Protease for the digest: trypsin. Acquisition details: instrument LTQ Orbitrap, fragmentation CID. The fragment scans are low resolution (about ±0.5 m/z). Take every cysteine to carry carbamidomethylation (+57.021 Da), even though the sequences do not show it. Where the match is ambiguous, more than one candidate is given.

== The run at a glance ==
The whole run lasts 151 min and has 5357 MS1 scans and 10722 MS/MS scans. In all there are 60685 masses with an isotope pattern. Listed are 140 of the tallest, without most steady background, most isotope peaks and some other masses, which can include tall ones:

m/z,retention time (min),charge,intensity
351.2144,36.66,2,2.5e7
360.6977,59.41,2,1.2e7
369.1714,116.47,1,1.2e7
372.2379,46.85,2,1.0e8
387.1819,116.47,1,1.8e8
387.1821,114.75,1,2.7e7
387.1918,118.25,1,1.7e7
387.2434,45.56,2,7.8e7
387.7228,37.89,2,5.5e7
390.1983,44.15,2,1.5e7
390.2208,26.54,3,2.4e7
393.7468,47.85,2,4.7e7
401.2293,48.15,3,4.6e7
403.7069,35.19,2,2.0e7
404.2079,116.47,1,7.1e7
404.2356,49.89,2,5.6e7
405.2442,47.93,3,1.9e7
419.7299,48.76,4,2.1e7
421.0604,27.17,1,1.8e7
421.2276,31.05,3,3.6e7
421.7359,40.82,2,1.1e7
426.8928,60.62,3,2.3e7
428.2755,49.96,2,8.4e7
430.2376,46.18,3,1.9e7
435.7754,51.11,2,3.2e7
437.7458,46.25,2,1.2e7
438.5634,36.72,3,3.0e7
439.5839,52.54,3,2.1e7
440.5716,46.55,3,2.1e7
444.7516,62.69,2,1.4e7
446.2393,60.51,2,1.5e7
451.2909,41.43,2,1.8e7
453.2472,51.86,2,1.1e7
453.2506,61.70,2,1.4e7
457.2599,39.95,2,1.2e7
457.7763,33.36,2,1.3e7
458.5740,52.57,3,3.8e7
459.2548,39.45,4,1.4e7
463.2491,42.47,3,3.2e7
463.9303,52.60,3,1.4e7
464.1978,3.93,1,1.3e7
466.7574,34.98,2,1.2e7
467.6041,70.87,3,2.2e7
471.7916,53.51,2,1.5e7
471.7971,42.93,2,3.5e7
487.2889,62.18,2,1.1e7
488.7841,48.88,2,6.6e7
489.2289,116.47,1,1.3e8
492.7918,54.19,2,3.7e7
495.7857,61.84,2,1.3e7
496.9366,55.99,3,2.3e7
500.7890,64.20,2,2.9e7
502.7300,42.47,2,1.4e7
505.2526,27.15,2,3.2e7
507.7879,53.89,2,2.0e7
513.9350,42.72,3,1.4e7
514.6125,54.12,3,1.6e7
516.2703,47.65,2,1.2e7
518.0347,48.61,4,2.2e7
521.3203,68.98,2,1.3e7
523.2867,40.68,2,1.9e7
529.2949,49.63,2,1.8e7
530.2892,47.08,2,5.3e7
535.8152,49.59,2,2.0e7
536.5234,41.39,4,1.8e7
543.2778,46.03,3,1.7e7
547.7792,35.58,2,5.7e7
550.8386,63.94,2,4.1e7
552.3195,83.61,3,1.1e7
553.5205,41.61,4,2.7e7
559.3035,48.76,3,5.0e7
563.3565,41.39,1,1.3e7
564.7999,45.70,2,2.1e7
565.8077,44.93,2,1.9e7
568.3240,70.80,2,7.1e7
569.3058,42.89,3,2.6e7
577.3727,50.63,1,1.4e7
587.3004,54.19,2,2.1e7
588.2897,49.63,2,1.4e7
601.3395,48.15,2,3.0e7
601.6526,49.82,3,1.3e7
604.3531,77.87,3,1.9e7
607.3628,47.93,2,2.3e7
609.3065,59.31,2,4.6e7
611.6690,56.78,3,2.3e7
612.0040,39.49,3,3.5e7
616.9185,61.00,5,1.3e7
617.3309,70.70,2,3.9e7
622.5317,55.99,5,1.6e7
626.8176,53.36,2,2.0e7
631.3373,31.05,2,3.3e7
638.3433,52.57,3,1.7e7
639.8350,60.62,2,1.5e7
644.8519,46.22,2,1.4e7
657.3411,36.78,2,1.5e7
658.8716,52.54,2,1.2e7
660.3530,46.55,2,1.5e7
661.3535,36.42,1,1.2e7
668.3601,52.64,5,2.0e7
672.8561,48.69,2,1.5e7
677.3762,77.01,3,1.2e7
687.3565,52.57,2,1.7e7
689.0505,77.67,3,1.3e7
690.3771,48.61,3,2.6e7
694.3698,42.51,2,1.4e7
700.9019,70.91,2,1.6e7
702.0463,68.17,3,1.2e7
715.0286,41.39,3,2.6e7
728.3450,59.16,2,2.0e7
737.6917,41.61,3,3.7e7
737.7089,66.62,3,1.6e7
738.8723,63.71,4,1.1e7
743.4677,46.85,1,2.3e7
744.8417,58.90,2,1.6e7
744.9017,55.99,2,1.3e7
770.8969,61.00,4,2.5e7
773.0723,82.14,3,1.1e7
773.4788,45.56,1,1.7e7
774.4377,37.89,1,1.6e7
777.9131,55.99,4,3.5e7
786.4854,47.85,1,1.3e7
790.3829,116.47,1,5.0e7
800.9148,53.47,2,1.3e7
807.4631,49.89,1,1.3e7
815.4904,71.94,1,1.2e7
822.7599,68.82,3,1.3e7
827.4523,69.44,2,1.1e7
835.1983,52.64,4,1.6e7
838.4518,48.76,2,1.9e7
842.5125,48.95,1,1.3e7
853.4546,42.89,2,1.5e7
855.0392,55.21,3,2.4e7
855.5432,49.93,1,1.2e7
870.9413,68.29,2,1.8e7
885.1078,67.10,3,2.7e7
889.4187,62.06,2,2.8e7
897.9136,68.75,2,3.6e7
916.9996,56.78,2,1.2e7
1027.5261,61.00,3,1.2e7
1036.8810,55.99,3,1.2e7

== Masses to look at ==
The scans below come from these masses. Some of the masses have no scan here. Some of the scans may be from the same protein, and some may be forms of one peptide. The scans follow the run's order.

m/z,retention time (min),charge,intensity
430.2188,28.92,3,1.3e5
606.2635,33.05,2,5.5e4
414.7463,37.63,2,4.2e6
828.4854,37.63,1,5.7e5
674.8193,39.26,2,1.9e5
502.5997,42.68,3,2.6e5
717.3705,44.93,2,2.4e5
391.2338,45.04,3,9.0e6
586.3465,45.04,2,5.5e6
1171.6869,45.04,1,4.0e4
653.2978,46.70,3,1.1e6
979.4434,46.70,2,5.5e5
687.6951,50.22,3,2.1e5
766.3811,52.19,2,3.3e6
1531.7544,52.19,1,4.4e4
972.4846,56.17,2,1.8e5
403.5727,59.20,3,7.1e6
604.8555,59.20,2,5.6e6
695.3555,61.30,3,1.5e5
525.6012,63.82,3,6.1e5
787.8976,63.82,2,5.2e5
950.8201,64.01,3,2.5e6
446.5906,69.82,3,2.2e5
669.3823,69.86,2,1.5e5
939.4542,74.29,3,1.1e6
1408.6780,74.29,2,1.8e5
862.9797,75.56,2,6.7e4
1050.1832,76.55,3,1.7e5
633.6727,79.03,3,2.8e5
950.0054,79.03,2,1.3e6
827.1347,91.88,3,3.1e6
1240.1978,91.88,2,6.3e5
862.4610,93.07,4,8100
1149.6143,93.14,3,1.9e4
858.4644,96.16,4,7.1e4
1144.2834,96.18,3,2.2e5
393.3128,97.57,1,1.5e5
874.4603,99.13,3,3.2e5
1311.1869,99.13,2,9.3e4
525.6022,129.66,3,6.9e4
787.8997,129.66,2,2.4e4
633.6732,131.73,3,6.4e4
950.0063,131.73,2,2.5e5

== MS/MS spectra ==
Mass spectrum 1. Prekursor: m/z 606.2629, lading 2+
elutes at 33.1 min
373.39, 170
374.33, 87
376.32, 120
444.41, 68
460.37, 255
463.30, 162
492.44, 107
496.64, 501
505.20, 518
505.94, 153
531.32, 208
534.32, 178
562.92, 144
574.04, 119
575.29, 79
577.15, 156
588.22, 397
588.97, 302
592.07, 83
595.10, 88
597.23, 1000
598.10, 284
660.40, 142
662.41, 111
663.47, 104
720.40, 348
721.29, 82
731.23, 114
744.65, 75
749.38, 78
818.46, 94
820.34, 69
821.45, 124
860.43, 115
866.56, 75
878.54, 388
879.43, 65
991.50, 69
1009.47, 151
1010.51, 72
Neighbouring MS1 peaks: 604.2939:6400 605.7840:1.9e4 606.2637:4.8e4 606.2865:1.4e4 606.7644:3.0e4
Assignment: AMMGTGEASGSGR (high, 99%)
Source protein: Cell division protein FtsZ (ftsZ, A0AAJ1EHF8)
Matched peaks: {"597.23": "precursor-H2O++", "505.20": "y11++", "878.54": "y10", "720.40": "y8", "531.32": "b6-H2O", "534.32": "y6", "463.30": "y5", "1009.47": "y11", "660.40": "b7-H2O", "821.45": "y9", "376.32": "y4", "860.43": "y10-H2O", "818.46": "b9-H2O", "721.29": "y8 isotope", "749.38": "b8", "1010.51": "y11 isotope", "991.50": "y11-H2O", "879.43": "y10 isotope"}

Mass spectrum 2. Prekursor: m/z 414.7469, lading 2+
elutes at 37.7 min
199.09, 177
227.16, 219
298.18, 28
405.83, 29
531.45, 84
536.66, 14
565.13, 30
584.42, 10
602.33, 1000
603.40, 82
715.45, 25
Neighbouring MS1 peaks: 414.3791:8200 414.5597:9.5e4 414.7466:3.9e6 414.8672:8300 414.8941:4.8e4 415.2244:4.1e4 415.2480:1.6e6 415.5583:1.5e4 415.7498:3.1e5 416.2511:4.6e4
Assignment: LLAGETPK (fairly high, 90%)
Source protein: Substrate-binding domain-containing protein (GUK36_10930, A0A6P0DEQ5)
Matched peaks: {"602.33": "y6", "227.16": "b2", "199.09": "a2", "531.45": "y5", "603.40": "y6 isotope", "405.83": "precursor-H2O++", "298.18": "b3", "715.45": "y7", "584.42": "y6-H2O"}

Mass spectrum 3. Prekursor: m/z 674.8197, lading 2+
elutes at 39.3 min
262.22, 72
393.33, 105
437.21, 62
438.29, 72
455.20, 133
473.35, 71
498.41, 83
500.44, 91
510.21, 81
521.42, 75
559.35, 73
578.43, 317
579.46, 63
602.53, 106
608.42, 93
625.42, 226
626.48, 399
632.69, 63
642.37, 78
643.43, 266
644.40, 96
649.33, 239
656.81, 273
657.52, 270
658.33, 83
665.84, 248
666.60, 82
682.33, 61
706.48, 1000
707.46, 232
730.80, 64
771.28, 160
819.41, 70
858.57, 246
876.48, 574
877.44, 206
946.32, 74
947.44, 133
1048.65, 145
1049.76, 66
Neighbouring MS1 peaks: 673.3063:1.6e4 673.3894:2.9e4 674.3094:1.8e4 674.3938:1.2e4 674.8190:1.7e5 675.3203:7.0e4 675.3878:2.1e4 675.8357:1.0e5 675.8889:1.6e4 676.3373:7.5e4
Assignment: DGQTAGIGAGQMSR (high, 99%)
Source protein: Bifunctional purine biosynthesis protein PurH (purH, A0A2Z4YGI6)
Matched peaks: {"706.48": "y7", "876.48": "y9", "626.48": "b7-NH3", "578.43": "y5", "643.43": "b7", "665.84": "precursor-H2O++", "858.57": "y9-H2O", "649.33": "y6", "707.46": "y7 isotope", "625.42": "b7-H2O", "877.44": "y9 isotope", "771.28": "b9", "1048.65": "y11", "455.20": "b5-H2O", "947.44": "y10", "393.33": "y3", "644.40": "b7 isotope", "608.42": "y13-H2O++", "521.42": "y4", "262.22": "y2", "473.35": "b5", "819.41": "y8", "1049.76": "y11 isotope", "579.46": "y5 isotope", "682.33": "b8-H2O"}

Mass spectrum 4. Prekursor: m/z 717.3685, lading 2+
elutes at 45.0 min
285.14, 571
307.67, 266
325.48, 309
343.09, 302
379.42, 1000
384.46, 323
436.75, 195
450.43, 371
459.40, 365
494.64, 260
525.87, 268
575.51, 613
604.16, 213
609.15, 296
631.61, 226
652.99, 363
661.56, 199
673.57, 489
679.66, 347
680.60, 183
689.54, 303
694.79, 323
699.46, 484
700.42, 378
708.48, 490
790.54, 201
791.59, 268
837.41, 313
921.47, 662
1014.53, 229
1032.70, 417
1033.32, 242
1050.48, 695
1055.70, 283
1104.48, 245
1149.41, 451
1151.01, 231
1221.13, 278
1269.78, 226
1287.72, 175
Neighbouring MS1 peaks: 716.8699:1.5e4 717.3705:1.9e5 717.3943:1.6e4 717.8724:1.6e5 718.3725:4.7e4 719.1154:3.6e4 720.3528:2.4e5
Assignment: VNAVELEGKDTMK (medium, 75%)
Source protein: N-acetyl-gamma-glutamyl-phosphate reductase (argC, B5ZXZ1), if the peptide is right
Matched peaks: {"379.42": "y3", "1050.48": "y9", "921.47": "y8", "575.51": "y10++", "285.14": "b3", "708.48": "precursor-H2O++", "1149.41": "y10", "679.66": "y6", "384.46": "b4", "1055.70": "b10", "525.87": "y9++", "1269.78": "b12-H2O", "790.54": "y7-H2O", "680.60": "y6 isotope", "1287.72": "b12"}

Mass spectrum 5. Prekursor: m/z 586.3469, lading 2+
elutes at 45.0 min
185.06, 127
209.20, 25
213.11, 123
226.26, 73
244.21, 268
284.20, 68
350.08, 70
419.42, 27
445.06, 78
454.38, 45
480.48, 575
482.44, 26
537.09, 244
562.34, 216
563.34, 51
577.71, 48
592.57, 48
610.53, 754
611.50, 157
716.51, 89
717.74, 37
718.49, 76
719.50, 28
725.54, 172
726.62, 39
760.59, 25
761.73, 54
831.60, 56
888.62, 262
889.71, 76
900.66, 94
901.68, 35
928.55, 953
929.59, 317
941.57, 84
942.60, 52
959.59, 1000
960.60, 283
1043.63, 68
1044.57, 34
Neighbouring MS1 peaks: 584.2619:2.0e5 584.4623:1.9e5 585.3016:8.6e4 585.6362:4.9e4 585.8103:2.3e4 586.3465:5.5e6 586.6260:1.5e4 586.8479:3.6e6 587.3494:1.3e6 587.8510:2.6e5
Assignment: VIAYDRPIPK (high, 99%)
Source protein: Substrate-binding domain-containing protein (GUK36_10930, A0A6P0DEQ5)
Matched peaks: {"959.59": "y8", "928.55": "b8", "610.53": "y5", "480.48": "y8++", "929.59": "b8 isotope", "960.60": "y8 isotope", "244.21": "y2", "888.62": "y7", "537.09": "y9++", "562.34": "b5", "725.54": "y6", "611.50": "y5 isotope", "213.11": "b2", "900.66": "a8", "941.57": "y8-H2O", "889.71": "y7 isotope", "718.49": "b6", "226.26": "y2-H2O", "284.20": "b3", "563.34": "b5 isotope", "454.38": "y4", "726.62": "y6 isotope", "719.50": "b6 isotope", "419.42": "a4"}

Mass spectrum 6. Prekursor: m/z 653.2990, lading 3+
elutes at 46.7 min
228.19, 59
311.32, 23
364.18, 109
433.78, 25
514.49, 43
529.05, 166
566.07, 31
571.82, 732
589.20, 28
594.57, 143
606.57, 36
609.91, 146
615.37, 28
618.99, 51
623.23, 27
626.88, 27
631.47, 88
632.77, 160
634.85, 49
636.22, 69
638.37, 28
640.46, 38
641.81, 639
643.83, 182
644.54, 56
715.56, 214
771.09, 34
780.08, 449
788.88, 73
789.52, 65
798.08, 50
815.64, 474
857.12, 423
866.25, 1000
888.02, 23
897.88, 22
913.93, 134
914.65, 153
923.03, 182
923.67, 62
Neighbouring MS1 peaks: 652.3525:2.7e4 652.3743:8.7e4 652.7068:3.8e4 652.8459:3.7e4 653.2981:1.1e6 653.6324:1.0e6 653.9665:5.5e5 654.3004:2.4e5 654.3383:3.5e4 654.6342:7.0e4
Assignment: INTAEELCTGRYADGCK (high, 99%)
Source protein: Substrate-binding domain-containing protein (GUK36_10930, A0A6P0DEQ5)
Matched peaks: {"866.25": "y15++", "641.81": "y11-H2O++", "815.64": "y14++", "780.08": "y13++", "857.12": "y15-H2O++", "715.56": "y12++", "923.03": "y16++", "529.05": "b5", "594.57": "y10++", "913.93": "y16-H2O++", "364.18": "y3", "788.88": "b14-H2O++", "228.19": "b2", "798.08": "b14++", "623.23": "b11++"}

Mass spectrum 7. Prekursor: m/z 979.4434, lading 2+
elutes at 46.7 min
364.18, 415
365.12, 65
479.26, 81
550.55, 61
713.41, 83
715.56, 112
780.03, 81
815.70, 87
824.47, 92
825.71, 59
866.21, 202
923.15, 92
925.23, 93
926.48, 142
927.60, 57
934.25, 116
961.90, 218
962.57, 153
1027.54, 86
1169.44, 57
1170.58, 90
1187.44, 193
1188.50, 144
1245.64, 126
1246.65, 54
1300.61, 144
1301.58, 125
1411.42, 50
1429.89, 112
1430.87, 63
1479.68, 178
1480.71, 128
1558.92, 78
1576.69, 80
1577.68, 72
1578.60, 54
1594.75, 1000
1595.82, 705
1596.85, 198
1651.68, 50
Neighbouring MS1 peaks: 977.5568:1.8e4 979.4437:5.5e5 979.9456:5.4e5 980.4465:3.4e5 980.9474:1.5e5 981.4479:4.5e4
The same neutral mass as scan 6, at another charge and at about the same time. Recurring here: scan 6's y3, y12++, y13++, y14++, y15++ and y16++.
Assignment: INTAEELCTGRYADGCK (high, 99%)
Source protein: Substrate-binding domain-containing protein (GUK36_10930, A0A6P0DEQ5)
Matched peaks: {"1594.75": "b14", "1595.82": "b14 isotope", "364.18": "y3", "866.21": "y15++", "1187.44": "y10", "1479.68": "b13", "1300.61": "y11", "1188.50": "y10 isotope", "926.48": "y8", "1480.71": "b13 isotope", "1245.64": "b11", "1301.58": "y11 isotope", "715.56": "y12++", "923.15": "y16++", "1170.58": "y10-NH3", "815.70": "y14++", "1027.54": "y9", "713.41": "y6", "479.26": "y4", "780.03": "y13++", "1576.69": "b14-H2O", "365.12": "y3 isotope", "927.60": "y8 isotope", "1169.44": "y10-H2O", "1246.65": "b11 isotope", "1651.68": "b15"}

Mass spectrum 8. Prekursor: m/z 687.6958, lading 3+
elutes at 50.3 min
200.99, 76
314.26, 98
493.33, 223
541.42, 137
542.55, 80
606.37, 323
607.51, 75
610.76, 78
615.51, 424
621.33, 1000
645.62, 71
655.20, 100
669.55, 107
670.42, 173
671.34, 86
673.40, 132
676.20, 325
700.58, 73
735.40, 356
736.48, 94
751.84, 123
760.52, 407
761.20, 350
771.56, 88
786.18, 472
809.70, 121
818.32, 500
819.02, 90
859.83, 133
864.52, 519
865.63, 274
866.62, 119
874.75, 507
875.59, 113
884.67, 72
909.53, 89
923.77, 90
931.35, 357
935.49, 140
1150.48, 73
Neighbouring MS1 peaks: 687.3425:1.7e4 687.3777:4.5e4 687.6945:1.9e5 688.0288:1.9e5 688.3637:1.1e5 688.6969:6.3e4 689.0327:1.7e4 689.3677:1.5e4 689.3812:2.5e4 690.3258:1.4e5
Assignment: AEIIDKKINTAEELCTGR (high, 99%)
Source protein: Substrate-binding domain-containing protein (GUK36_10930, A0A6P0DEQ5)
Matched peaks: {"621.33": "y16+++", "864.52": "y7", "874.75": "y15++", "818.32": "y14++", "760.52": "y13++", "931.35": "y16++", "735.40": "y6", "606.37": "y5", "865.63": "y7 isotope", "493.33": "y4", "670.42": "b6", "935.49": "y8", "655.20": "b12-H2O++", "314.26": "b3", "736.48": "y6 isotope", "671.34": "b6 isotope", "610.76": "b16+++", "200.99": "b2", "607.51": "y5 isotope", "1150.48": "y10"}

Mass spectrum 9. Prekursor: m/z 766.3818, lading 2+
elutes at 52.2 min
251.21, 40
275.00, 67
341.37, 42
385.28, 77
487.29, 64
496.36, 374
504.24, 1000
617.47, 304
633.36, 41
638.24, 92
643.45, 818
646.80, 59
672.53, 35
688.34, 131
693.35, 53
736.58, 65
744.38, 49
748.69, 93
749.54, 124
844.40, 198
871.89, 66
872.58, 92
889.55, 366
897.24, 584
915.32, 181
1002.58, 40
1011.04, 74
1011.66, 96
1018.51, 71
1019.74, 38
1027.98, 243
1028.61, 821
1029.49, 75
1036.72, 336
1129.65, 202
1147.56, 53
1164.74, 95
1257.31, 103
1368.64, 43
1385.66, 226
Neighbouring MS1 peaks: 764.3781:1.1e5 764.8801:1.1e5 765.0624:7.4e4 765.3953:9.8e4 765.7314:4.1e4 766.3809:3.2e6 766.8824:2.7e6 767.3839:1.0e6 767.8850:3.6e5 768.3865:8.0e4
Assignment: (-17.03)-QQQQFNSAITQGAK (high, 99%)
Source protein: Substrate-binding domain-containing protein (GUK36_10930, A0A6P0DEQ5)
Matched peaks: {"504.24": "y5", "1028.61": "b9", "643.45": "b5", "496.36": "b4", "889.55": "y9", "1036.72": "y10", "617.47": "y6", "1385.66": "b13", "1129.65": "b10", "844.40": "b7", "915.32": "b8", "688.34": "y7", "1011.66": "b9-NH3", "1164.74": "y11", "638.24": "y12-H2O++", "872.58": "y9-NH3", "385.28": "y4-H2O", "1029.49": "b9 isotope", "1018.51": "y10-H2O", "275.00": "y3", "487.29": "y5-NH3", "646.80": "y12++", "1147.56": "y11-NH3", "1368.64": "b13-NH3"}

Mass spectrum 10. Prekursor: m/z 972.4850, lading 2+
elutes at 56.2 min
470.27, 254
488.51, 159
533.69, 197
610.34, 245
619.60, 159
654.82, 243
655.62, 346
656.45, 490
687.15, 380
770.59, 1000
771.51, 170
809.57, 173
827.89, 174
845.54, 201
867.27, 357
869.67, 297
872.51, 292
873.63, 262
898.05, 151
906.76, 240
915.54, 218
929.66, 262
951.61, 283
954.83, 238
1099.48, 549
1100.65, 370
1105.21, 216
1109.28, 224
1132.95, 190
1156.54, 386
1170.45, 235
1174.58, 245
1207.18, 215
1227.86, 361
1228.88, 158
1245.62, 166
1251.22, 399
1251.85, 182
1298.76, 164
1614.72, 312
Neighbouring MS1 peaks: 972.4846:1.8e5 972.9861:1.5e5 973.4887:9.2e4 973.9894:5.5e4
Assignment: TAEADSAAGAETVDPAGVIAK (fairly high, 90%)
Source protein: Probable cytosol aminopeptidase (pepA, A0A444HT18)
Matched peaks: {"770.59": "y8", "1099.48": "y11", "1156.54": "b13-H2O", "1100.65": "y11 isotope", "1227.86": "y13", "655.62": "y7", "869.67": "y9", "470.27": "b5-H2O", "1174.58": "b13", "845.54": "b10", "771.51": "y8 isotope", "1298.76": "y14", "488.51": "b5", "1228.88": "y13 isotope"}

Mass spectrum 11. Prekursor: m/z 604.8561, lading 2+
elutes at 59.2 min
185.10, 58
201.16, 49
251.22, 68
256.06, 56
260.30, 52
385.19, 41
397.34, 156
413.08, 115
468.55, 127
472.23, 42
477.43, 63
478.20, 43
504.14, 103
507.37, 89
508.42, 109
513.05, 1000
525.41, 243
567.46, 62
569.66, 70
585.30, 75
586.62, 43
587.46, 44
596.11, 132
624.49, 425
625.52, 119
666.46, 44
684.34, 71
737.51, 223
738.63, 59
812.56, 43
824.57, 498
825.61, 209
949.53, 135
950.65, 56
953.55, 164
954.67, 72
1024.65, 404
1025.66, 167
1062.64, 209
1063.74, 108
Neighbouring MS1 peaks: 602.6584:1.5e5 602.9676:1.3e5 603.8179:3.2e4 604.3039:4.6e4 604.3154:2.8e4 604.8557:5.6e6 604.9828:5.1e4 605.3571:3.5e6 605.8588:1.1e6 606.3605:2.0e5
Assignment: AIAESLVQHLK (high, 99%)
Source protein: Substrate-binding domain-containing protein (GUK36_10930, A0A6P0DEQ5)
Matched peaks: {"513.05": "y9++", "824.57": "y7", "624.49": "y5", "1024.65": "y9", "525.41": "y4", "737.51": "y6", "825.61": "y7 isotope", "1062.64": "b10", "1025.66": "y9 isotope", "953.55": "y8", "397.34": "y3", "949.53": "b9", "596.11": "precursor-H2O++", "468.55": "y8-H2O++", "625.52": "y5 isotope", "413.08": "y7++", "508.42": "y4-NH3", "1063.74": "b10 isotope", "507.37": "y4-H2O", "585.30": "b6", "954.67": "y8 isotope", "684.34": "b7", "569.66": "y10++", "477.43": "y8++", "567.46": "b6-H2O", "738.63": "y6 isotope", "185.10": "b2", "256.06": "b3", "950.65": "b9 isotope", "260.30": "y2", "666.46": "b7-H2O", "812.56": "b8", "472.23": "b5", "385.19": "b4"}

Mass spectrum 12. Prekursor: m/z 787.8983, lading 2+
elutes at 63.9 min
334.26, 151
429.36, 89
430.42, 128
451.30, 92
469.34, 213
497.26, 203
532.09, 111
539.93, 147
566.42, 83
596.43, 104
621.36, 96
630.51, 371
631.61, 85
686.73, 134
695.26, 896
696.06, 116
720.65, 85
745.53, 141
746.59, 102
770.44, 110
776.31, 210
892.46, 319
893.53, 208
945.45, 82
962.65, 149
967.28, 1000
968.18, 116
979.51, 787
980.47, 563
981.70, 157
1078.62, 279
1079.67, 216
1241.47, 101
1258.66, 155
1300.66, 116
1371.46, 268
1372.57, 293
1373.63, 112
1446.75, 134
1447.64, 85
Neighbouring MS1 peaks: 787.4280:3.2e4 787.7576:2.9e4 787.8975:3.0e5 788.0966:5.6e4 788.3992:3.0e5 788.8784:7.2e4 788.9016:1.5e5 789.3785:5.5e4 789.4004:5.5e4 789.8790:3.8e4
Assignment: ADFYVSFDNKAIGK (high, 99%)
Source protein: Substrate-binding domain-containing protein (GUK36_10930, A0A6P0DEQ5)
Matched peaks: {"695.26": "y12++", "979.51": "y9", "980.47": "y9 isotope", "630.51": "y6", "892.46": "y8", "1078.62": "y10", "1079.67": "y10 isotope", "469.34": "a4", "893.53": "y8 isotope", "497.26": "b4", "1258.66": "b11", "334.26": "b3", "962.65": "y9-NH3", "539.93": "y10++", "745.53": "y7", "596.43": "b5", "1241.47": "y11 or b11-NH3", "631.61": "y6 isotope", "945.45": "b8"}

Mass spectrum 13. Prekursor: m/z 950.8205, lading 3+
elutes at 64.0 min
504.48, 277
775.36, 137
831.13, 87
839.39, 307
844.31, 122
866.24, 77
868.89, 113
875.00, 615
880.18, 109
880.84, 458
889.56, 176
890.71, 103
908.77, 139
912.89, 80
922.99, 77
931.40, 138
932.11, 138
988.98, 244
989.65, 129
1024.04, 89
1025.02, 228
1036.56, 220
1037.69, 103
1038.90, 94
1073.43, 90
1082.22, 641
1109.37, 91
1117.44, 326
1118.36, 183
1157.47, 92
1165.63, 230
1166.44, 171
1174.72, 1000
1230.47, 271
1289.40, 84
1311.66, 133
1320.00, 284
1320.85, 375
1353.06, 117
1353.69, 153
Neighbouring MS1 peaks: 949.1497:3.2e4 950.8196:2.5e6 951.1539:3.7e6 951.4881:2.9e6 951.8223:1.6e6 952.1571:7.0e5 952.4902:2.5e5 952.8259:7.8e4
Assignment: VLYQNADADIAKQQQQFNSAITQGAK (low, 50%); alternatively VIYQNADADIAKQQQQFNSAITQGAK (low, 50%)
Mass alone cannot separate the I and L versions.
Source protein: Substrate-binding domain-containing protein (GUK36_10930, A0A6P0DEQ5)
Matched peaks for the first candidate: {"1117.44": "y21++ or b20++", "839.39": "y15++", "1320.00": "y24++", "504.48": "y5 or b4", "988.98": "y18++", "1036.56": "y10", "889.56": "y9", "931.40": "y17++", "775.36": "y8 or y14++", "844.31": "b15++", "1353.06": "b25++", "890.71": "y9 isotope", "1037.69": "y10 isotope", "1024.04": "y19++"}

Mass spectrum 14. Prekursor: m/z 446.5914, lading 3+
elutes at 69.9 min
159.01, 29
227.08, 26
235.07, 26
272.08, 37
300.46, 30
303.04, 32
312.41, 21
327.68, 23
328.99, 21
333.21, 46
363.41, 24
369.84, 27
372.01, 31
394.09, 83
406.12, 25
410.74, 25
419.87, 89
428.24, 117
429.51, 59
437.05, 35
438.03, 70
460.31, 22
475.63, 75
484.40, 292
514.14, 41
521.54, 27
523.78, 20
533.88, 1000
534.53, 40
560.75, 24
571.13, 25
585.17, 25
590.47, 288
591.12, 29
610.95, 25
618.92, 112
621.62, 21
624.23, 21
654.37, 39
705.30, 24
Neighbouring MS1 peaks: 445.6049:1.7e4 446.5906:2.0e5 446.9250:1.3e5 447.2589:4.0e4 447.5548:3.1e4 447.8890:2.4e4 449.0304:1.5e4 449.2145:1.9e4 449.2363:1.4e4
Assignment: TGIVELAHALSAR (high, 99%)
Source protein: Bifunctional purine biosynthesis protein PurH (purH, A0A2Z4YGI6)
Matched peaks: {"533.88": "y10++", "484.40": "y9++", "590.47": "y11++", "428.24": "y4-H2O", "618.92": "y12++", "419.87": "y8++", "394.09": "y11+++", "333.21": "y3", "654.37": "y6", "272.08": "b3", "159.01": "b2", "363.41": "y7++", "327.68": "y6++"}

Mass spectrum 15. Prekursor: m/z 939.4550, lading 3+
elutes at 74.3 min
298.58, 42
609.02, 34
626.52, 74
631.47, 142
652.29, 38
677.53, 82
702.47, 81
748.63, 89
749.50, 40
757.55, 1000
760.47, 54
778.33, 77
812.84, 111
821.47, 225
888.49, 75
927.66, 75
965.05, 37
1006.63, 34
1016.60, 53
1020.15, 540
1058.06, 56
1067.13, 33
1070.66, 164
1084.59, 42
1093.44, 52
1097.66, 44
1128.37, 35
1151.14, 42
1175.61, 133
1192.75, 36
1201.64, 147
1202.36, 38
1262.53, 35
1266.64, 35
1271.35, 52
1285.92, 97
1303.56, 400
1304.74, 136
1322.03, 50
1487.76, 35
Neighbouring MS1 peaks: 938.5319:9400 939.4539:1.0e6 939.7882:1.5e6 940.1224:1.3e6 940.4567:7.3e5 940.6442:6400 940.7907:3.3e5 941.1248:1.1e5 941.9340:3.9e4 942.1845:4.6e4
Assignment: TLAEFDTPNWQPSNAQQWAGGQITR (fairly high, 90%)
Source protein: Substrate-binding domain-containing protein (GUK36_10930, A0A6P0DEQ5)
Matched peaks: {"757.55": "y14++", "1020.15": "y18++", "1303.56": "b11", "821.47": "y15++", "1070.66": "y19++", "1201.64": "y21++", "631.47": "y6", "1304.74": "b11 isotope", "1175.61": "b10", "812.84": "y15-H2O++ or y15-NH3++", "748.63": "y14-H2O++", "677.53": "b6", "702.47": "y7", "778.33": "b7", "888.49": "y8", "1058.06": "b18++", "760.47": "b7-H2O", "1016.60": "y9", "1271.35": "b23++", "1084.59": "b19-H2O++", "965.05": "b17++", "1192.75": "y21-H2O++", "1487.76": "b13", "1128.37": "y20++"}

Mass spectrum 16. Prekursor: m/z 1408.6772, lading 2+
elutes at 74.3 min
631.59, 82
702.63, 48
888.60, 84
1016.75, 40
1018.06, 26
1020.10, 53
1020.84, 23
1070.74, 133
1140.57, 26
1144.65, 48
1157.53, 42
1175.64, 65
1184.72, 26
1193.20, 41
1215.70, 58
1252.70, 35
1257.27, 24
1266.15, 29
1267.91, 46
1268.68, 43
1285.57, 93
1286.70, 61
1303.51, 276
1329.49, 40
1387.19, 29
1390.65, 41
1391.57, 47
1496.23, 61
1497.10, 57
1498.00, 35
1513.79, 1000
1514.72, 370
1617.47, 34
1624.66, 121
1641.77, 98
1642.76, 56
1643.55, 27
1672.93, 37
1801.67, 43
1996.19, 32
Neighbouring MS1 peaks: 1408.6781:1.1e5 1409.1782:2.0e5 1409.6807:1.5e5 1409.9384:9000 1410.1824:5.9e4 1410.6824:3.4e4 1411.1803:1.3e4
The same neutral mass as scan 15, at another charge and at about the same time. Shared peaks include scan 15's b10, b11, y6, y7, y8, y9, y18++ and y19++.
Assignment: TLAEFDTPNWQPSNAQQWAGGQITR (high, 99%)
Source protein: Substrate-binding domain-containing protein (GUK36_10930, A0A6P0DEQ5)
Matched peaks: {"1513.79": "y14", "1514.72": "y14 isotope", "1303.51": "b11", "1070.74": "y19++", "1624.66": "y15-NH3", "1641.77": "y15", "1285.57": "b11-H2O", "888.60": "y8", "631.59": "y6", "1175.64": "b10", "1215.70": "y11", "1642.76": "y15 isotope", "1020.10": "y18++", "1144.65": "y10", "702.63": "y7", "1157.53": "b10-H2O", "1016.75": "y9", "1672.93": "b15", "1266.15": "y22++", "1257.27": "y22-H2O++"}

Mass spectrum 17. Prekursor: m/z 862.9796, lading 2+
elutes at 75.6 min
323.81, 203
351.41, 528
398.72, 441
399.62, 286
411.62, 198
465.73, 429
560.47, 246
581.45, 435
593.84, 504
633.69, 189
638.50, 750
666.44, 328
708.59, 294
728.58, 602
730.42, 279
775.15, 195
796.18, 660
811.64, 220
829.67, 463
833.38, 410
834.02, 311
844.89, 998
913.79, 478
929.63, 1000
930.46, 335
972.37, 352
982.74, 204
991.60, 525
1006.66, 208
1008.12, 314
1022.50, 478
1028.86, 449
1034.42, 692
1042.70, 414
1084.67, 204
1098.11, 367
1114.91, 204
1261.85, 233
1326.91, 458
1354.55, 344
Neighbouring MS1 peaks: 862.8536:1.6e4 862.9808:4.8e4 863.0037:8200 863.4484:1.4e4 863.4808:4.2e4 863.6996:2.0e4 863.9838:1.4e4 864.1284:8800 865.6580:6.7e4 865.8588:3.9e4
Assignment: AIEGALGALGFSGVGHIR (very low, 30%)
Source protein: Phosphoribosylformylglycinamidine synthase subunit PurS (purS, A0ABF7QMG9), if the peptide is right
Matched peaks: {"929.63": "y9", "638.50": "y6", "581.45": "y5", "1042.70": "y10", "930.46": "y9 isotope", "982.74": "b11-H2O", "633.69": "y13-H2O++"}

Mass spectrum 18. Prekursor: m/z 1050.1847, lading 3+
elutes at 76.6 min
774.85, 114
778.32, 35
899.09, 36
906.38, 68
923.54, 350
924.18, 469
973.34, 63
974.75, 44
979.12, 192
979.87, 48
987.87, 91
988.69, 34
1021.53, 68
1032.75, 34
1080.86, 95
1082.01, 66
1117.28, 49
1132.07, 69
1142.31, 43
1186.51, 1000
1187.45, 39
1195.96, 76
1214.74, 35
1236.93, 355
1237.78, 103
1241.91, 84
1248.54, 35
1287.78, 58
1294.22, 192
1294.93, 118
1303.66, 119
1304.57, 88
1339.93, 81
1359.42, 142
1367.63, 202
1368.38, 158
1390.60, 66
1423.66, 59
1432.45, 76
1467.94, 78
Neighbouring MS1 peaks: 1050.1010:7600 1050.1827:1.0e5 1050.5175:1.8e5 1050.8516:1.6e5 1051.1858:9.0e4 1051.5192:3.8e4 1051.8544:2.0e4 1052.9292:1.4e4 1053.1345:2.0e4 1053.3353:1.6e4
Against scan 15, the neutral mass is about 332.19 Da heavier. The peaks in common include scan 15's b7 and b11. Moved by the same mass, divided by the ion's charge: scan 15's y14++ to 923.54 (y17++ here), y15++ to 987.87 (y18++ here), y18++ to 1186.51 (y21++ here), y19++ to 1236.93 (y22++ here), y20++ to 1294.22 (y23++ here).
Assignment: TLAEFDTPNWQPSNAQQWAGGQITRFGK (fairly high, 90%)
Source protein: Substrate-binding domain-containing protein (GUK36_10930, A0A6P0DEQ5)
Matched peaks: {"1186.51": "y21++", "1236.93": "y22++", "923.54": "y17++", "1367.63": "y24++", "1294.22": "y23++", "1303.66": "b11", "774.85": "y14++", "1080.86": "y19++", "987.87": "y18++", "1304.57": "b11 isotope", "1467.94": "y26++", "1432.45": "y25++", "1214.74": "b22++", "778.32": "b7"}

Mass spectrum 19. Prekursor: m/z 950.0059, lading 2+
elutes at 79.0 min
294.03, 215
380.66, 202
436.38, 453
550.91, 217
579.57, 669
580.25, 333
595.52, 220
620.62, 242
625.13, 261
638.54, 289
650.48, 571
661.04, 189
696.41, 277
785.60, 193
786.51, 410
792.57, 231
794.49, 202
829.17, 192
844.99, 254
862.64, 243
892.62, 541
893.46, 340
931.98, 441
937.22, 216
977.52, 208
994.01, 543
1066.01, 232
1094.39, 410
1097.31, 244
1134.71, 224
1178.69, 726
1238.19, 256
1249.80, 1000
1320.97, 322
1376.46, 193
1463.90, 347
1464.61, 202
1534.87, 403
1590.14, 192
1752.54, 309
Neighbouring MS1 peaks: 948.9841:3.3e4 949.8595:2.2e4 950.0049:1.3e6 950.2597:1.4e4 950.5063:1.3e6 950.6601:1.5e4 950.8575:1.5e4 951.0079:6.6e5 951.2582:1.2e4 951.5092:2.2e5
Assignment: (-17.03)-QIVGVVAANDGTGGGAIAAFK (fairly high, 90%)
Source protein: Substrate-binding domain-containing protein (GUK36_10930, A0A6P0DEQ5)
Matched peaks: {"1249.80": "y14", "1178.69": "y13", "579.57": "b6", "650.48": "b7", "892.62": "y10", "436.38": "y4", "1534.87": "b18", "1463.90": "b17", "893.46": "y10 isotope", "1320.97": "y15", "620.62": "y6", "829.17": "y19-H2O++", "661.04": "y15++"}

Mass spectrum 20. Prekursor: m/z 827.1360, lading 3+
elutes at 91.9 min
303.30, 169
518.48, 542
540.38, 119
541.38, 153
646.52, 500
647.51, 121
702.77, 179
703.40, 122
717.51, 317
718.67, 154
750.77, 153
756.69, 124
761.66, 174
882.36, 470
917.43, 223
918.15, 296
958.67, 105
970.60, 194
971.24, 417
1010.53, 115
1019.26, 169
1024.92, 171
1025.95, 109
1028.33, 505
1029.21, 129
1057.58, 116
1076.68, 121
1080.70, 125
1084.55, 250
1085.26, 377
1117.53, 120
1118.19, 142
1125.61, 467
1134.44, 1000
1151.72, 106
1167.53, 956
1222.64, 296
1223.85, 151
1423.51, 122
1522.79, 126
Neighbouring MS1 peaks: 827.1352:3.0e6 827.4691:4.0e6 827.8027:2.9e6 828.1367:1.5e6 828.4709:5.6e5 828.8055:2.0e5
Assignment: VIVLDPVDSAAAASLVQLAQSQGVK (high, 99%)
Source protein: Substrate-binding domain-containing protein (GUK36_10930, A0A6P0DEQ5)
Matched peaks: {"1134.44": "y23++", "1167.53": "b24++", "518.48": "y5", "1028.33": "y21++", "646.52": "y6", "882.36": "b18++", "717.51": "y7", "1222.64": "b13", "1084.55": "y22++", "917.43": "b19++", "970.60": "y20++", "761.66": "b16++", "1019.26": "y21-H2O++", "303.30": "y3", "718.67": "y7 isotope", "1080.70": "b11", "647.51": "y6 isotope", "1117.53": "b23++", "540.38": "b5", "1057.58": "y10", "1151.72": "b12", "958.67": "y9"}

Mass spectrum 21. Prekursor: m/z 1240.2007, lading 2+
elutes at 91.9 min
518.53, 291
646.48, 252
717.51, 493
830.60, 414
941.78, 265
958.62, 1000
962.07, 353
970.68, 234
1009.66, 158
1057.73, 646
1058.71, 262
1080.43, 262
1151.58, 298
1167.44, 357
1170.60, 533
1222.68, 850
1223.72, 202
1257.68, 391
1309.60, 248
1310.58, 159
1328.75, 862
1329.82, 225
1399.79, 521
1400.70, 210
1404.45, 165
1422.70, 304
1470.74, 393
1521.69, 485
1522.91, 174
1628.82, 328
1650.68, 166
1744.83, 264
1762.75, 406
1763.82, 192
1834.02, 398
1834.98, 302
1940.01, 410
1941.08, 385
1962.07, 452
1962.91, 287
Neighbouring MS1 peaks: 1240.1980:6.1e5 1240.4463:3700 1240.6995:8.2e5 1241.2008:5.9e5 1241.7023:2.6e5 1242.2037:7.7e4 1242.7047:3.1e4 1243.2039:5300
Same neutral mass as scan 20, at another charge and at about the same time. Shared peaks include that scan's b12, b13, y5, y6, y7, y9, y10 and y20++.
Assignment: VIVLDPVDSAAAASLVQLAQSQGVK (high, 99%)
Source protein: Substrate-binding domain-containing protein (GUK36_10930, A0A6P0DEQ5)
Matched peaks: {"958.62": "y9", "1328.75": "y13", "1222.68": "b13", "1057.73": "y10", "1170.60": "y11", "1399.79": "y14", "717.51": "y7", "1521.69": "b16", "1962.07": "b20", "830.60": "y8", "1940.01": "y20", "1762.75": "b18", "1834.02": "b19", "1470.74": "y15", "1257.68": "y12", "1941.08": "y20 isotope", "1628.82": "y17", "1422.70": "b15", "1834.98": "b19 isotope", "1151.58": "b12", "518.53": "y5", "1962.91": "b20 isotope", "1744.83": "b18-H2O", "1058.71": "y10 isotope", "1080.43": "b11", "646.48": "y6", "1309.60": "b14", "970.68": "y20++", "1329.82": "y13 isotope", "1400.70": "y14 isotope", "1223.72": "b13 isotope", "1763.82": "b18 isotope", "1310.58": "b14 isotope", "1009.66": "b10"}

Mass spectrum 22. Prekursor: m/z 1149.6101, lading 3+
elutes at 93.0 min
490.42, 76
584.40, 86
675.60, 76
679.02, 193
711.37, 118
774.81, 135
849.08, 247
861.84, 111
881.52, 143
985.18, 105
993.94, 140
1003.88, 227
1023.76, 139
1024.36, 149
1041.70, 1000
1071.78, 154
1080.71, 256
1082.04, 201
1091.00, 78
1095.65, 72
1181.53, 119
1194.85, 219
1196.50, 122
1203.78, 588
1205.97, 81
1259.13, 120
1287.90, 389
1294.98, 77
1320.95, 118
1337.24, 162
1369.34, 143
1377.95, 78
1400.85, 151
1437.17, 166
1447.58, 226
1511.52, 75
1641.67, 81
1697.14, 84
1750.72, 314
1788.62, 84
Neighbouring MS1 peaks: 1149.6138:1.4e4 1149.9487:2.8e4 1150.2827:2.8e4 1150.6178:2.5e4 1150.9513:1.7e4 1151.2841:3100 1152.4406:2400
Assignment: LLAGETPKAEM(+15.99)TLYDTPAQLFVPAVVTAENLK (fairly high, 90%)
Source protein: Substrate-binding domain-containing protein (GUK36_10930, A0A6P0DEQ5)
Matched peaks: {"1041.70": "y10", "1203.78": "b22++", "1287.90": "y12 or b24++", "1750.72": "b16", "1080.71": "b20++", "849.08": "y16++", "1194.85": "b22-H2O++", "1437.17": "b27++", "1337.24": "b25++", "1071.78": "b20-H2O++", "1400.85": "y13", "1024.36": "b19++", "881.52": "b9", "1697.14": "y16", "1377.95": "b26-H2O++", "675.60": "y6"}

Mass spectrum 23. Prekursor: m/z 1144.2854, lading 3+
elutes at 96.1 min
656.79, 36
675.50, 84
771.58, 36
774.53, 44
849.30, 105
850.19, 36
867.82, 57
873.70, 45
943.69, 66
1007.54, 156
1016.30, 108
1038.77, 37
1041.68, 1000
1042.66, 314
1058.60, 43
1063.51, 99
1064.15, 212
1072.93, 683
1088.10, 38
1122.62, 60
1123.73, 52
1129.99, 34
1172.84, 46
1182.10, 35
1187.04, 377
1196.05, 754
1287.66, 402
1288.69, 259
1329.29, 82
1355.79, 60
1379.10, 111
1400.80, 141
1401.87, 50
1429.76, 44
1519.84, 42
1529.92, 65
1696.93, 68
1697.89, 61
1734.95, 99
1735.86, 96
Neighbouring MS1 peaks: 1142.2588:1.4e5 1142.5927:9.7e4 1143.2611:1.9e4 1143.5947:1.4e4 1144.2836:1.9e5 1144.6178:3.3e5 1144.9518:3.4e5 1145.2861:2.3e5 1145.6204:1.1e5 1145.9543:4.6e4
Compared with scan 22, this peptide measures about 15.97 Da lighter. Recurring here: scan 22's y6, y10, y13, y16 and y16++. Moved by the same mass, divided by the ion's charge: scan 22's b16 to 1734.95, b19++ to 1016.30, b20++ to 1072.93, b22++ to 1196.05, b25++ to 1329.29.
Assignment: LLAGETPKAEMTLYDTPAQLFVPAVVTAENLK (fairly high, 90%)
Source protein: Substrate-binding domain-containing protein (GUK36_10930, A0A6P0DEQ5)
Matched peaks: {"1041.68": "y10", "1196.05": "b22++", "1072.93": "b20++", "1287.66": "y12", "1187.04": "b22-H2O++ or b22-NH3++", "1042.66": "y10 isotope", "1288.69": "y12 isotope", "1400.80": "y13", "1379.10": "b26++", "1016.30": "b19++", "849.30": "y16++", "1063.51": "b20-H2O++ or y30-NH3+++", "1734.95": "b16", "1735.86": "b16 isotope", "675.50": "y6", "1329.29": "b25++", "1696.93": "y16", "1697.89": "y16 isotope", "1122.62": "y11-H2O", "1355.79": "b13", "1123.73": "y11-H2O isotope", "1401.87": "y13 isotope", "873.70": "y8", "774.53": "y7", "1038.77": "y19++"}

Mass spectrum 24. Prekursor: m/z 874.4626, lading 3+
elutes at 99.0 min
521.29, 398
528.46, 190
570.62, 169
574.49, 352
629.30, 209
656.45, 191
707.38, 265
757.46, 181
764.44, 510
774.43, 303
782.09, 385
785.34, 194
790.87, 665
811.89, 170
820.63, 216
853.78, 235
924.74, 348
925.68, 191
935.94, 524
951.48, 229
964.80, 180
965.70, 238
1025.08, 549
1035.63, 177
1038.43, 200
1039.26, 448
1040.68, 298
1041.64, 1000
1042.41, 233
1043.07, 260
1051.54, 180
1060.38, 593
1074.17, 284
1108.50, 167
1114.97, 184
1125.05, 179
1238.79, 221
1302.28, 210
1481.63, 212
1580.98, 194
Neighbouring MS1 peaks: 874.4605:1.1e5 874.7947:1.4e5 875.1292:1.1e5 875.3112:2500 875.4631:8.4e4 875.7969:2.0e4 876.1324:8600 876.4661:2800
Compared with scan 23, this peptide measures about 809.47 Da lighter. The peaks in common include scan 23's y7, y10 and y19++. Shifted by that mass, divided by the ion's charge: scan 23's b22++ to 790.87 (b14++ here), b25++ to 924.74 (b17++ here).
Assignment: AEMTLYDTPAQLFVPAVVTAENLK (fairly high, 90%)
Source protein: Substrate-binding domain-containing protein (GUK36_10930, A0A6P0DEQ5)
Matched peaks: {"1041.64": "y10", "790.87": "b14++", "1060.38": "b20++", "521.29": "y10++", "782.09": "b14-H2O++", "574.49": "y5", "924.74": "b17++", "774.43": "y7", "1481.63": "b13", "1038.43": "y19++", "1580.98": "b14", "757.46": "y7-NH3", "1125.05": "b21++"}

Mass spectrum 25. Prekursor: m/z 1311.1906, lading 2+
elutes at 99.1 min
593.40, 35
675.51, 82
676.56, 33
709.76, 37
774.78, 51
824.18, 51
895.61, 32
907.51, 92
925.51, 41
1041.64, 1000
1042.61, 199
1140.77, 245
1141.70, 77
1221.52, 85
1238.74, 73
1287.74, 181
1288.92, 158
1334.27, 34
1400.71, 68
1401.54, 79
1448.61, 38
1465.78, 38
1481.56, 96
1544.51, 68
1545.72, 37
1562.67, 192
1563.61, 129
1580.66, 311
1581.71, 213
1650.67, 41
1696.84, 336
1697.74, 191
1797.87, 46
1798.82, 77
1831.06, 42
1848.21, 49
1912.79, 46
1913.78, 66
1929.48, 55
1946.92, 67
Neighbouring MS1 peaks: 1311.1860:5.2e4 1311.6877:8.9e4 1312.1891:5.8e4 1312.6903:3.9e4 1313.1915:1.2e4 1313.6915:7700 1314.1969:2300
The same neutral mass as scan 24, in a different charge state and at about the same time. Shared peaks include scan 24's b13, b14 and y10.
Assignment: AEMTLYDTPAQLFVPAVVTAENLK (fairly high, 90%)
Source protein: Substrate-binding domain-containing protein (GUK36_10930, A0A6P0DEQ5)
Matched peaks: {"1041.64": "y10", "1696.84": "y16", "1580.66": "b14", "1140.77": "y11", "1581.71": "b14 isotope", "1042.61": "y10 isotope", "1562.67": "b14-H2O", "1697.74": "y16 isotope", "1287.74": "y12", "1288.92": "y12 isotope", "1563.61": "b14-H2O isotope", "1481.56": "b13", "907.51": "b8-H2O", "1221.52": "b11", "675.51": "y6", "1141.70": "y11 isotope", "1400.71": "y13", "1946.92": "b18", "1913.78": "y18 isotope", "824.18": "b7", "1797.87": "y17", "1912.79": "y18", "925.51": "b8", "676.56": "y6 isotope"}

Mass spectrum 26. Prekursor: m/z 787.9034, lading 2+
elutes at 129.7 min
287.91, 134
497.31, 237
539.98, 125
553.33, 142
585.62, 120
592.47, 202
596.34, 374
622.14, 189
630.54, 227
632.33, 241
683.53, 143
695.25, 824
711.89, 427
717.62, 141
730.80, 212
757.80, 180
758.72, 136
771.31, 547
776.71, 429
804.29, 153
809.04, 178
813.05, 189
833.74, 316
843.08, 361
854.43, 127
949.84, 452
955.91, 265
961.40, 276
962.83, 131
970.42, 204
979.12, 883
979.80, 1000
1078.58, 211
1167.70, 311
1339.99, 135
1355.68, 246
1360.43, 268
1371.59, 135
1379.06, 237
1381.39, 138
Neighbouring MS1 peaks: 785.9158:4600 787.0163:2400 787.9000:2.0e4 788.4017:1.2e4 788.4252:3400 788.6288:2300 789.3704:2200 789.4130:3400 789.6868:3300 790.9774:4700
The same precursor as scan 12, but 66 min later. Recurring here: scan 12's b4, b5, y6, y9, y10, y10++ and y12++.
Assignment: ADFYVSFDNKAIGK (fairly high, 90%)
Source protein: Substrate-binding domain-containing protein (GUK36_10930, A0A6P0DEQ5)
Matched peaks: {"979.80": "y9", "695.25": "y12++", "596.34": "b5", "497.31": "b4", "630.54": "y6", "1078.58": "y10", "683.53": "b6", "1371.59": "b12", "539.98": "y10++"}

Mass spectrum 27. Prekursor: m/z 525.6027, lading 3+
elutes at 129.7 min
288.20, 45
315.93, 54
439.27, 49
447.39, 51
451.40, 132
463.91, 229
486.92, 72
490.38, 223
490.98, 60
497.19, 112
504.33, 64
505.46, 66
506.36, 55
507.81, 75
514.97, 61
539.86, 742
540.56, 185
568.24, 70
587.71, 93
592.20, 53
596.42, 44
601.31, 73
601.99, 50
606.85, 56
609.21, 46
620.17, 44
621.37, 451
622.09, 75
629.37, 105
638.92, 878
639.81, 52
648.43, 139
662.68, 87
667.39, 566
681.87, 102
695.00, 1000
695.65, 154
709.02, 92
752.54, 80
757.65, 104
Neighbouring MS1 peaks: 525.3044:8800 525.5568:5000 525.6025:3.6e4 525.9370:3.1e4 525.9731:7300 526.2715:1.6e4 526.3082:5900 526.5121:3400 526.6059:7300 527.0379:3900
The same neutral mass as scan 12, in a different charge state, but 66 min later. The peaks in common include that scan's b4, b5, y10++ and y12++.
Assignment: ADFYVSFDNKAIGK (high, 99%)
Source protein: Substrate-binding domain-containing protein (GUK36_10930, A0A6P0DEQ5)
Matched peaks: {"695.00": "y12++", "539.86": "y10++", "621.37": "y11++", "463.91": "y12+++", "490.38": "y9++", "497.19": "b4", "752.54": "y13++", "596.42": "b5"}

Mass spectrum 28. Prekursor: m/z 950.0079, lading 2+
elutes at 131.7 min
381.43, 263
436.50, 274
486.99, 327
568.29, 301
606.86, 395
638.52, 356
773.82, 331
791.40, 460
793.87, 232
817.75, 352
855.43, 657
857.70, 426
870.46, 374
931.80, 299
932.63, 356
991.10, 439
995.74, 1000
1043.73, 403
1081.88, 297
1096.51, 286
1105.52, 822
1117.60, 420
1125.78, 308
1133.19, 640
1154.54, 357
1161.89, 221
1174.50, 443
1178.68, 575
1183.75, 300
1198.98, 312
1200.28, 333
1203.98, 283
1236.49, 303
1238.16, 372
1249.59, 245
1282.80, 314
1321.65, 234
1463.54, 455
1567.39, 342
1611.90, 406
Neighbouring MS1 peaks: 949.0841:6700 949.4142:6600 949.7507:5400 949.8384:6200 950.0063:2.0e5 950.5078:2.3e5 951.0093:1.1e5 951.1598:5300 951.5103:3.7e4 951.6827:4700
The same precursor as scan 19, but 53 min later. Shared peaks include scan 19's b17, y4, y13 and y14.
Assignment: (-17.03)-QIVGVVAANDGTGGGAIAAFK (fairly high, 90%)
Source protein: Substrate-binding domain-containing protein (GUK36_10930, A0A6P0DEQ5)
Matched peaks: {"1178.68": "y13", "791.40": "y9", "1463.54": "b17", "436.50": "y4", "381.43": "b4", "1249.59": "y14"}

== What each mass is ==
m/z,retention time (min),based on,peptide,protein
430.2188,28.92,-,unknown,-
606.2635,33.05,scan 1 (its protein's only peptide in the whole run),AMMGTGEASGSGR,ftsZ (rests on one peptide)
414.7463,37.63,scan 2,LLAGETPK,Substrate-binding domain-containing protein (A0A6P0DEQ5)
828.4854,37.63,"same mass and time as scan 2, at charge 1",LLAGETPK,Substrate-binding domain-containing protein (A0A6P0DEQ5)
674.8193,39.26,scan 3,DGQTAGIGAGQMSR,purH
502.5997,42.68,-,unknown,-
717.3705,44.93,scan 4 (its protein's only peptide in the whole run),VNAVELEGKDTMK (uncertain),"argC, if the peptide is right (rests on one peptide)"
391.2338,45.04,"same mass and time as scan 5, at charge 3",VIAYDRPIPK,Substrate-binding domain-containing protein (A0A6P0DEQ5)
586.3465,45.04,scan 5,VIAYDRPIPK,Substrate-binding domain-containing protein (A0A6P0DEQ5)
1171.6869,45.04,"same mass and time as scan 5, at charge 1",VIAYDRPIPK,Substrate-binding domain-containing protein (A0A6P0DEQ5)
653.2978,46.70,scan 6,INTAEELCTGRYADGCK,Substrate-binding domain-containing protein (A0A6P0DEQ5)
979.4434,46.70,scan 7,INTAEELCTGRYADGCK,Substrate-binding domain-containing protein (A0A6P0DEQ5)
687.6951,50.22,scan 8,AEIIDKKINTAEELCTGR,Substrate-binding domain-containing protein (A0A6P0DEQ5)
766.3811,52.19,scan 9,(-17.03)-QQQQFNSAITQGAK,Substrate-binding domain-containing protein (A0A6P0DEQ5)
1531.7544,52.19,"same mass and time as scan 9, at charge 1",(-17.03)-QQQQFNSAITQGAK,Substrate-binding domain-containing protein (A0A6P0DEQ5)
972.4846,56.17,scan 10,TAEADSAAGAETVDPAGVIAK,pepA
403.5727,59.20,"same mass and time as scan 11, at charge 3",AIAESLVQHLK,Substrate-binding domain-containing protein (A0A6P0DEQ5)
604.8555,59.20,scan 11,AIAESLVQHLK,Substrate-binding domain-containing protein (A0A6P0DEQ5)
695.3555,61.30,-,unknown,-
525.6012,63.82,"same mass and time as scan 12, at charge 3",ADFYVSFDNKAIGK,Substrate-binding domain-containing protein (A0A6P0DEQ5)
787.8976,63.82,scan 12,ADFYVSFDNKAIGK,Substrate-binding domain-containing protein (A0A6P0DEQ5)
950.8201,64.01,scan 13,VLYQNADADIAKQQQQFNSAITQGAK (I or L uncertain),Substrate-binding domain-containing protein (A0A6P0DEQ5)
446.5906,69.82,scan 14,TGIVELAHALSAR,purH
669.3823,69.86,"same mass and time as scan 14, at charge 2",TGIVELAHALSAR,purH
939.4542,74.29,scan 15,TLAEFDTPNWQPSNAQQWAGGQITR,Substrate-binding domain-containing protein (A0A6P0DEQ5)
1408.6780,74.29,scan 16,TLAEFDTPNWQPSNAQQWAGGQITR,Substrate-binding domain-containing protein (A0A6P0DEQ5)
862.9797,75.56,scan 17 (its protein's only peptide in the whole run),AIEGALGALGFSGVGHIR (only a guess),"purS, if the peptide is right (rests on one peptide)"
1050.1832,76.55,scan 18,TLAEFDTPNWQPSNAQQWAGGQITRFGK,Substrate-binding domain-containing protein (A0A6P0DEQ5)
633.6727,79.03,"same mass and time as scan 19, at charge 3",(-17.03)-QIVGVVAANDGTGGGAIAAFK,Substrate-binding domain-containing protein (A0A6P0DEQ5)
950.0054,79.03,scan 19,(-17.03)-QIVGVVAANDGTGGGAIAAFK,Substrate-binding domain-containing protein (A0A6P0DEQ5)
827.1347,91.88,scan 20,VIVLDPVDSAAAASLVQLAQSQGVK,Substrate-binding domain-containing protein (A0A6P0DEQ5)
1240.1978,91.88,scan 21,VIVLDPVDSAAAASLVQLAQSQGVK,Substrate-binding domain-containing protein (A0A6P0DEQ5)
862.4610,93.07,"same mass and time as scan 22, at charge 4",LLAGETPKAEM(+15.99)TLYDTPAQLFVPAVVTAENLK,Substrate-binding domain-containing protein (A0A6P0DEQ5)
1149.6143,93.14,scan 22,LLAGETPKAEM(+15.99)TLYDTPAQLFVPAVVTAENLK,Substrate-binding domain-containing protein (A0A6P0DEQ5)
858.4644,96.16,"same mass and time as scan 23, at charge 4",LLAGETPKAEMTLYDTPAQLFVPAVVTAENLK,Substrate-binding domain-containing protein (A0A6P0DEQ5)
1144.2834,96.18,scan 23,LLAGETPKAEMTLYDTPAQLFVPAVVTAENLK,Substrate-binding domain-containing protein (A0A6P0DEQ5)
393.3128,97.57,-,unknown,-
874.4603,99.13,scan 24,AEMTLYDTPAQLFVPAVVTAENLK,Substrate-binding domain-containing protein (A0A6P0DEQ5)
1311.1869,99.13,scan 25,AEMTLYDTPAQLFVPAVVTAENLK,Substrate-binding domain-containing protein (A0A6P0DEQ5)
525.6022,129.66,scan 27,ADFYVSFDNKAIGK,Substrate-binding domain-containing protein (A0A6P0DEQ5)
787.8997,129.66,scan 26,ADFYVSFDNKAIGK,Substrate-binding domain-containing protein (A0A6P0DEQ5)
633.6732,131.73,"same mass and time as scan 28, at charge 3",(-17.03)-QIVGVVAANDGTGGGAIAAFK,Substrate-binding domain-containing protein (A0A6P0DEQ5)
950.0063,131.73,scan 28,(-17.03)-QIVGVVAANDGTGGGAIAAFK,Substrate-binding domain-containing protein (A0A6P0DEQ5)

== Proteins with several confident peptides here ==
- Scans 2, 5, 6, 7, 8, 9, 11, 12, 13, 15, 16, 18, 19, 20, 21, 22, 23, 24, 25, 26, 27 and 28: 14 peptides of Substrate-binding domain-containing protein (GUK36_10930, A0A6P0DEQ5). These scans cover residues 67-127, 130-154, 195-243 and 293-348 of its 354 residues.
- Scans 3 and 14: 2 peptides of Bifunctional purine biosynthesis protein PurH (purH, A0A2Z4YGI6). These scans cover residues 27-39 and 439-452 of its 538 residues.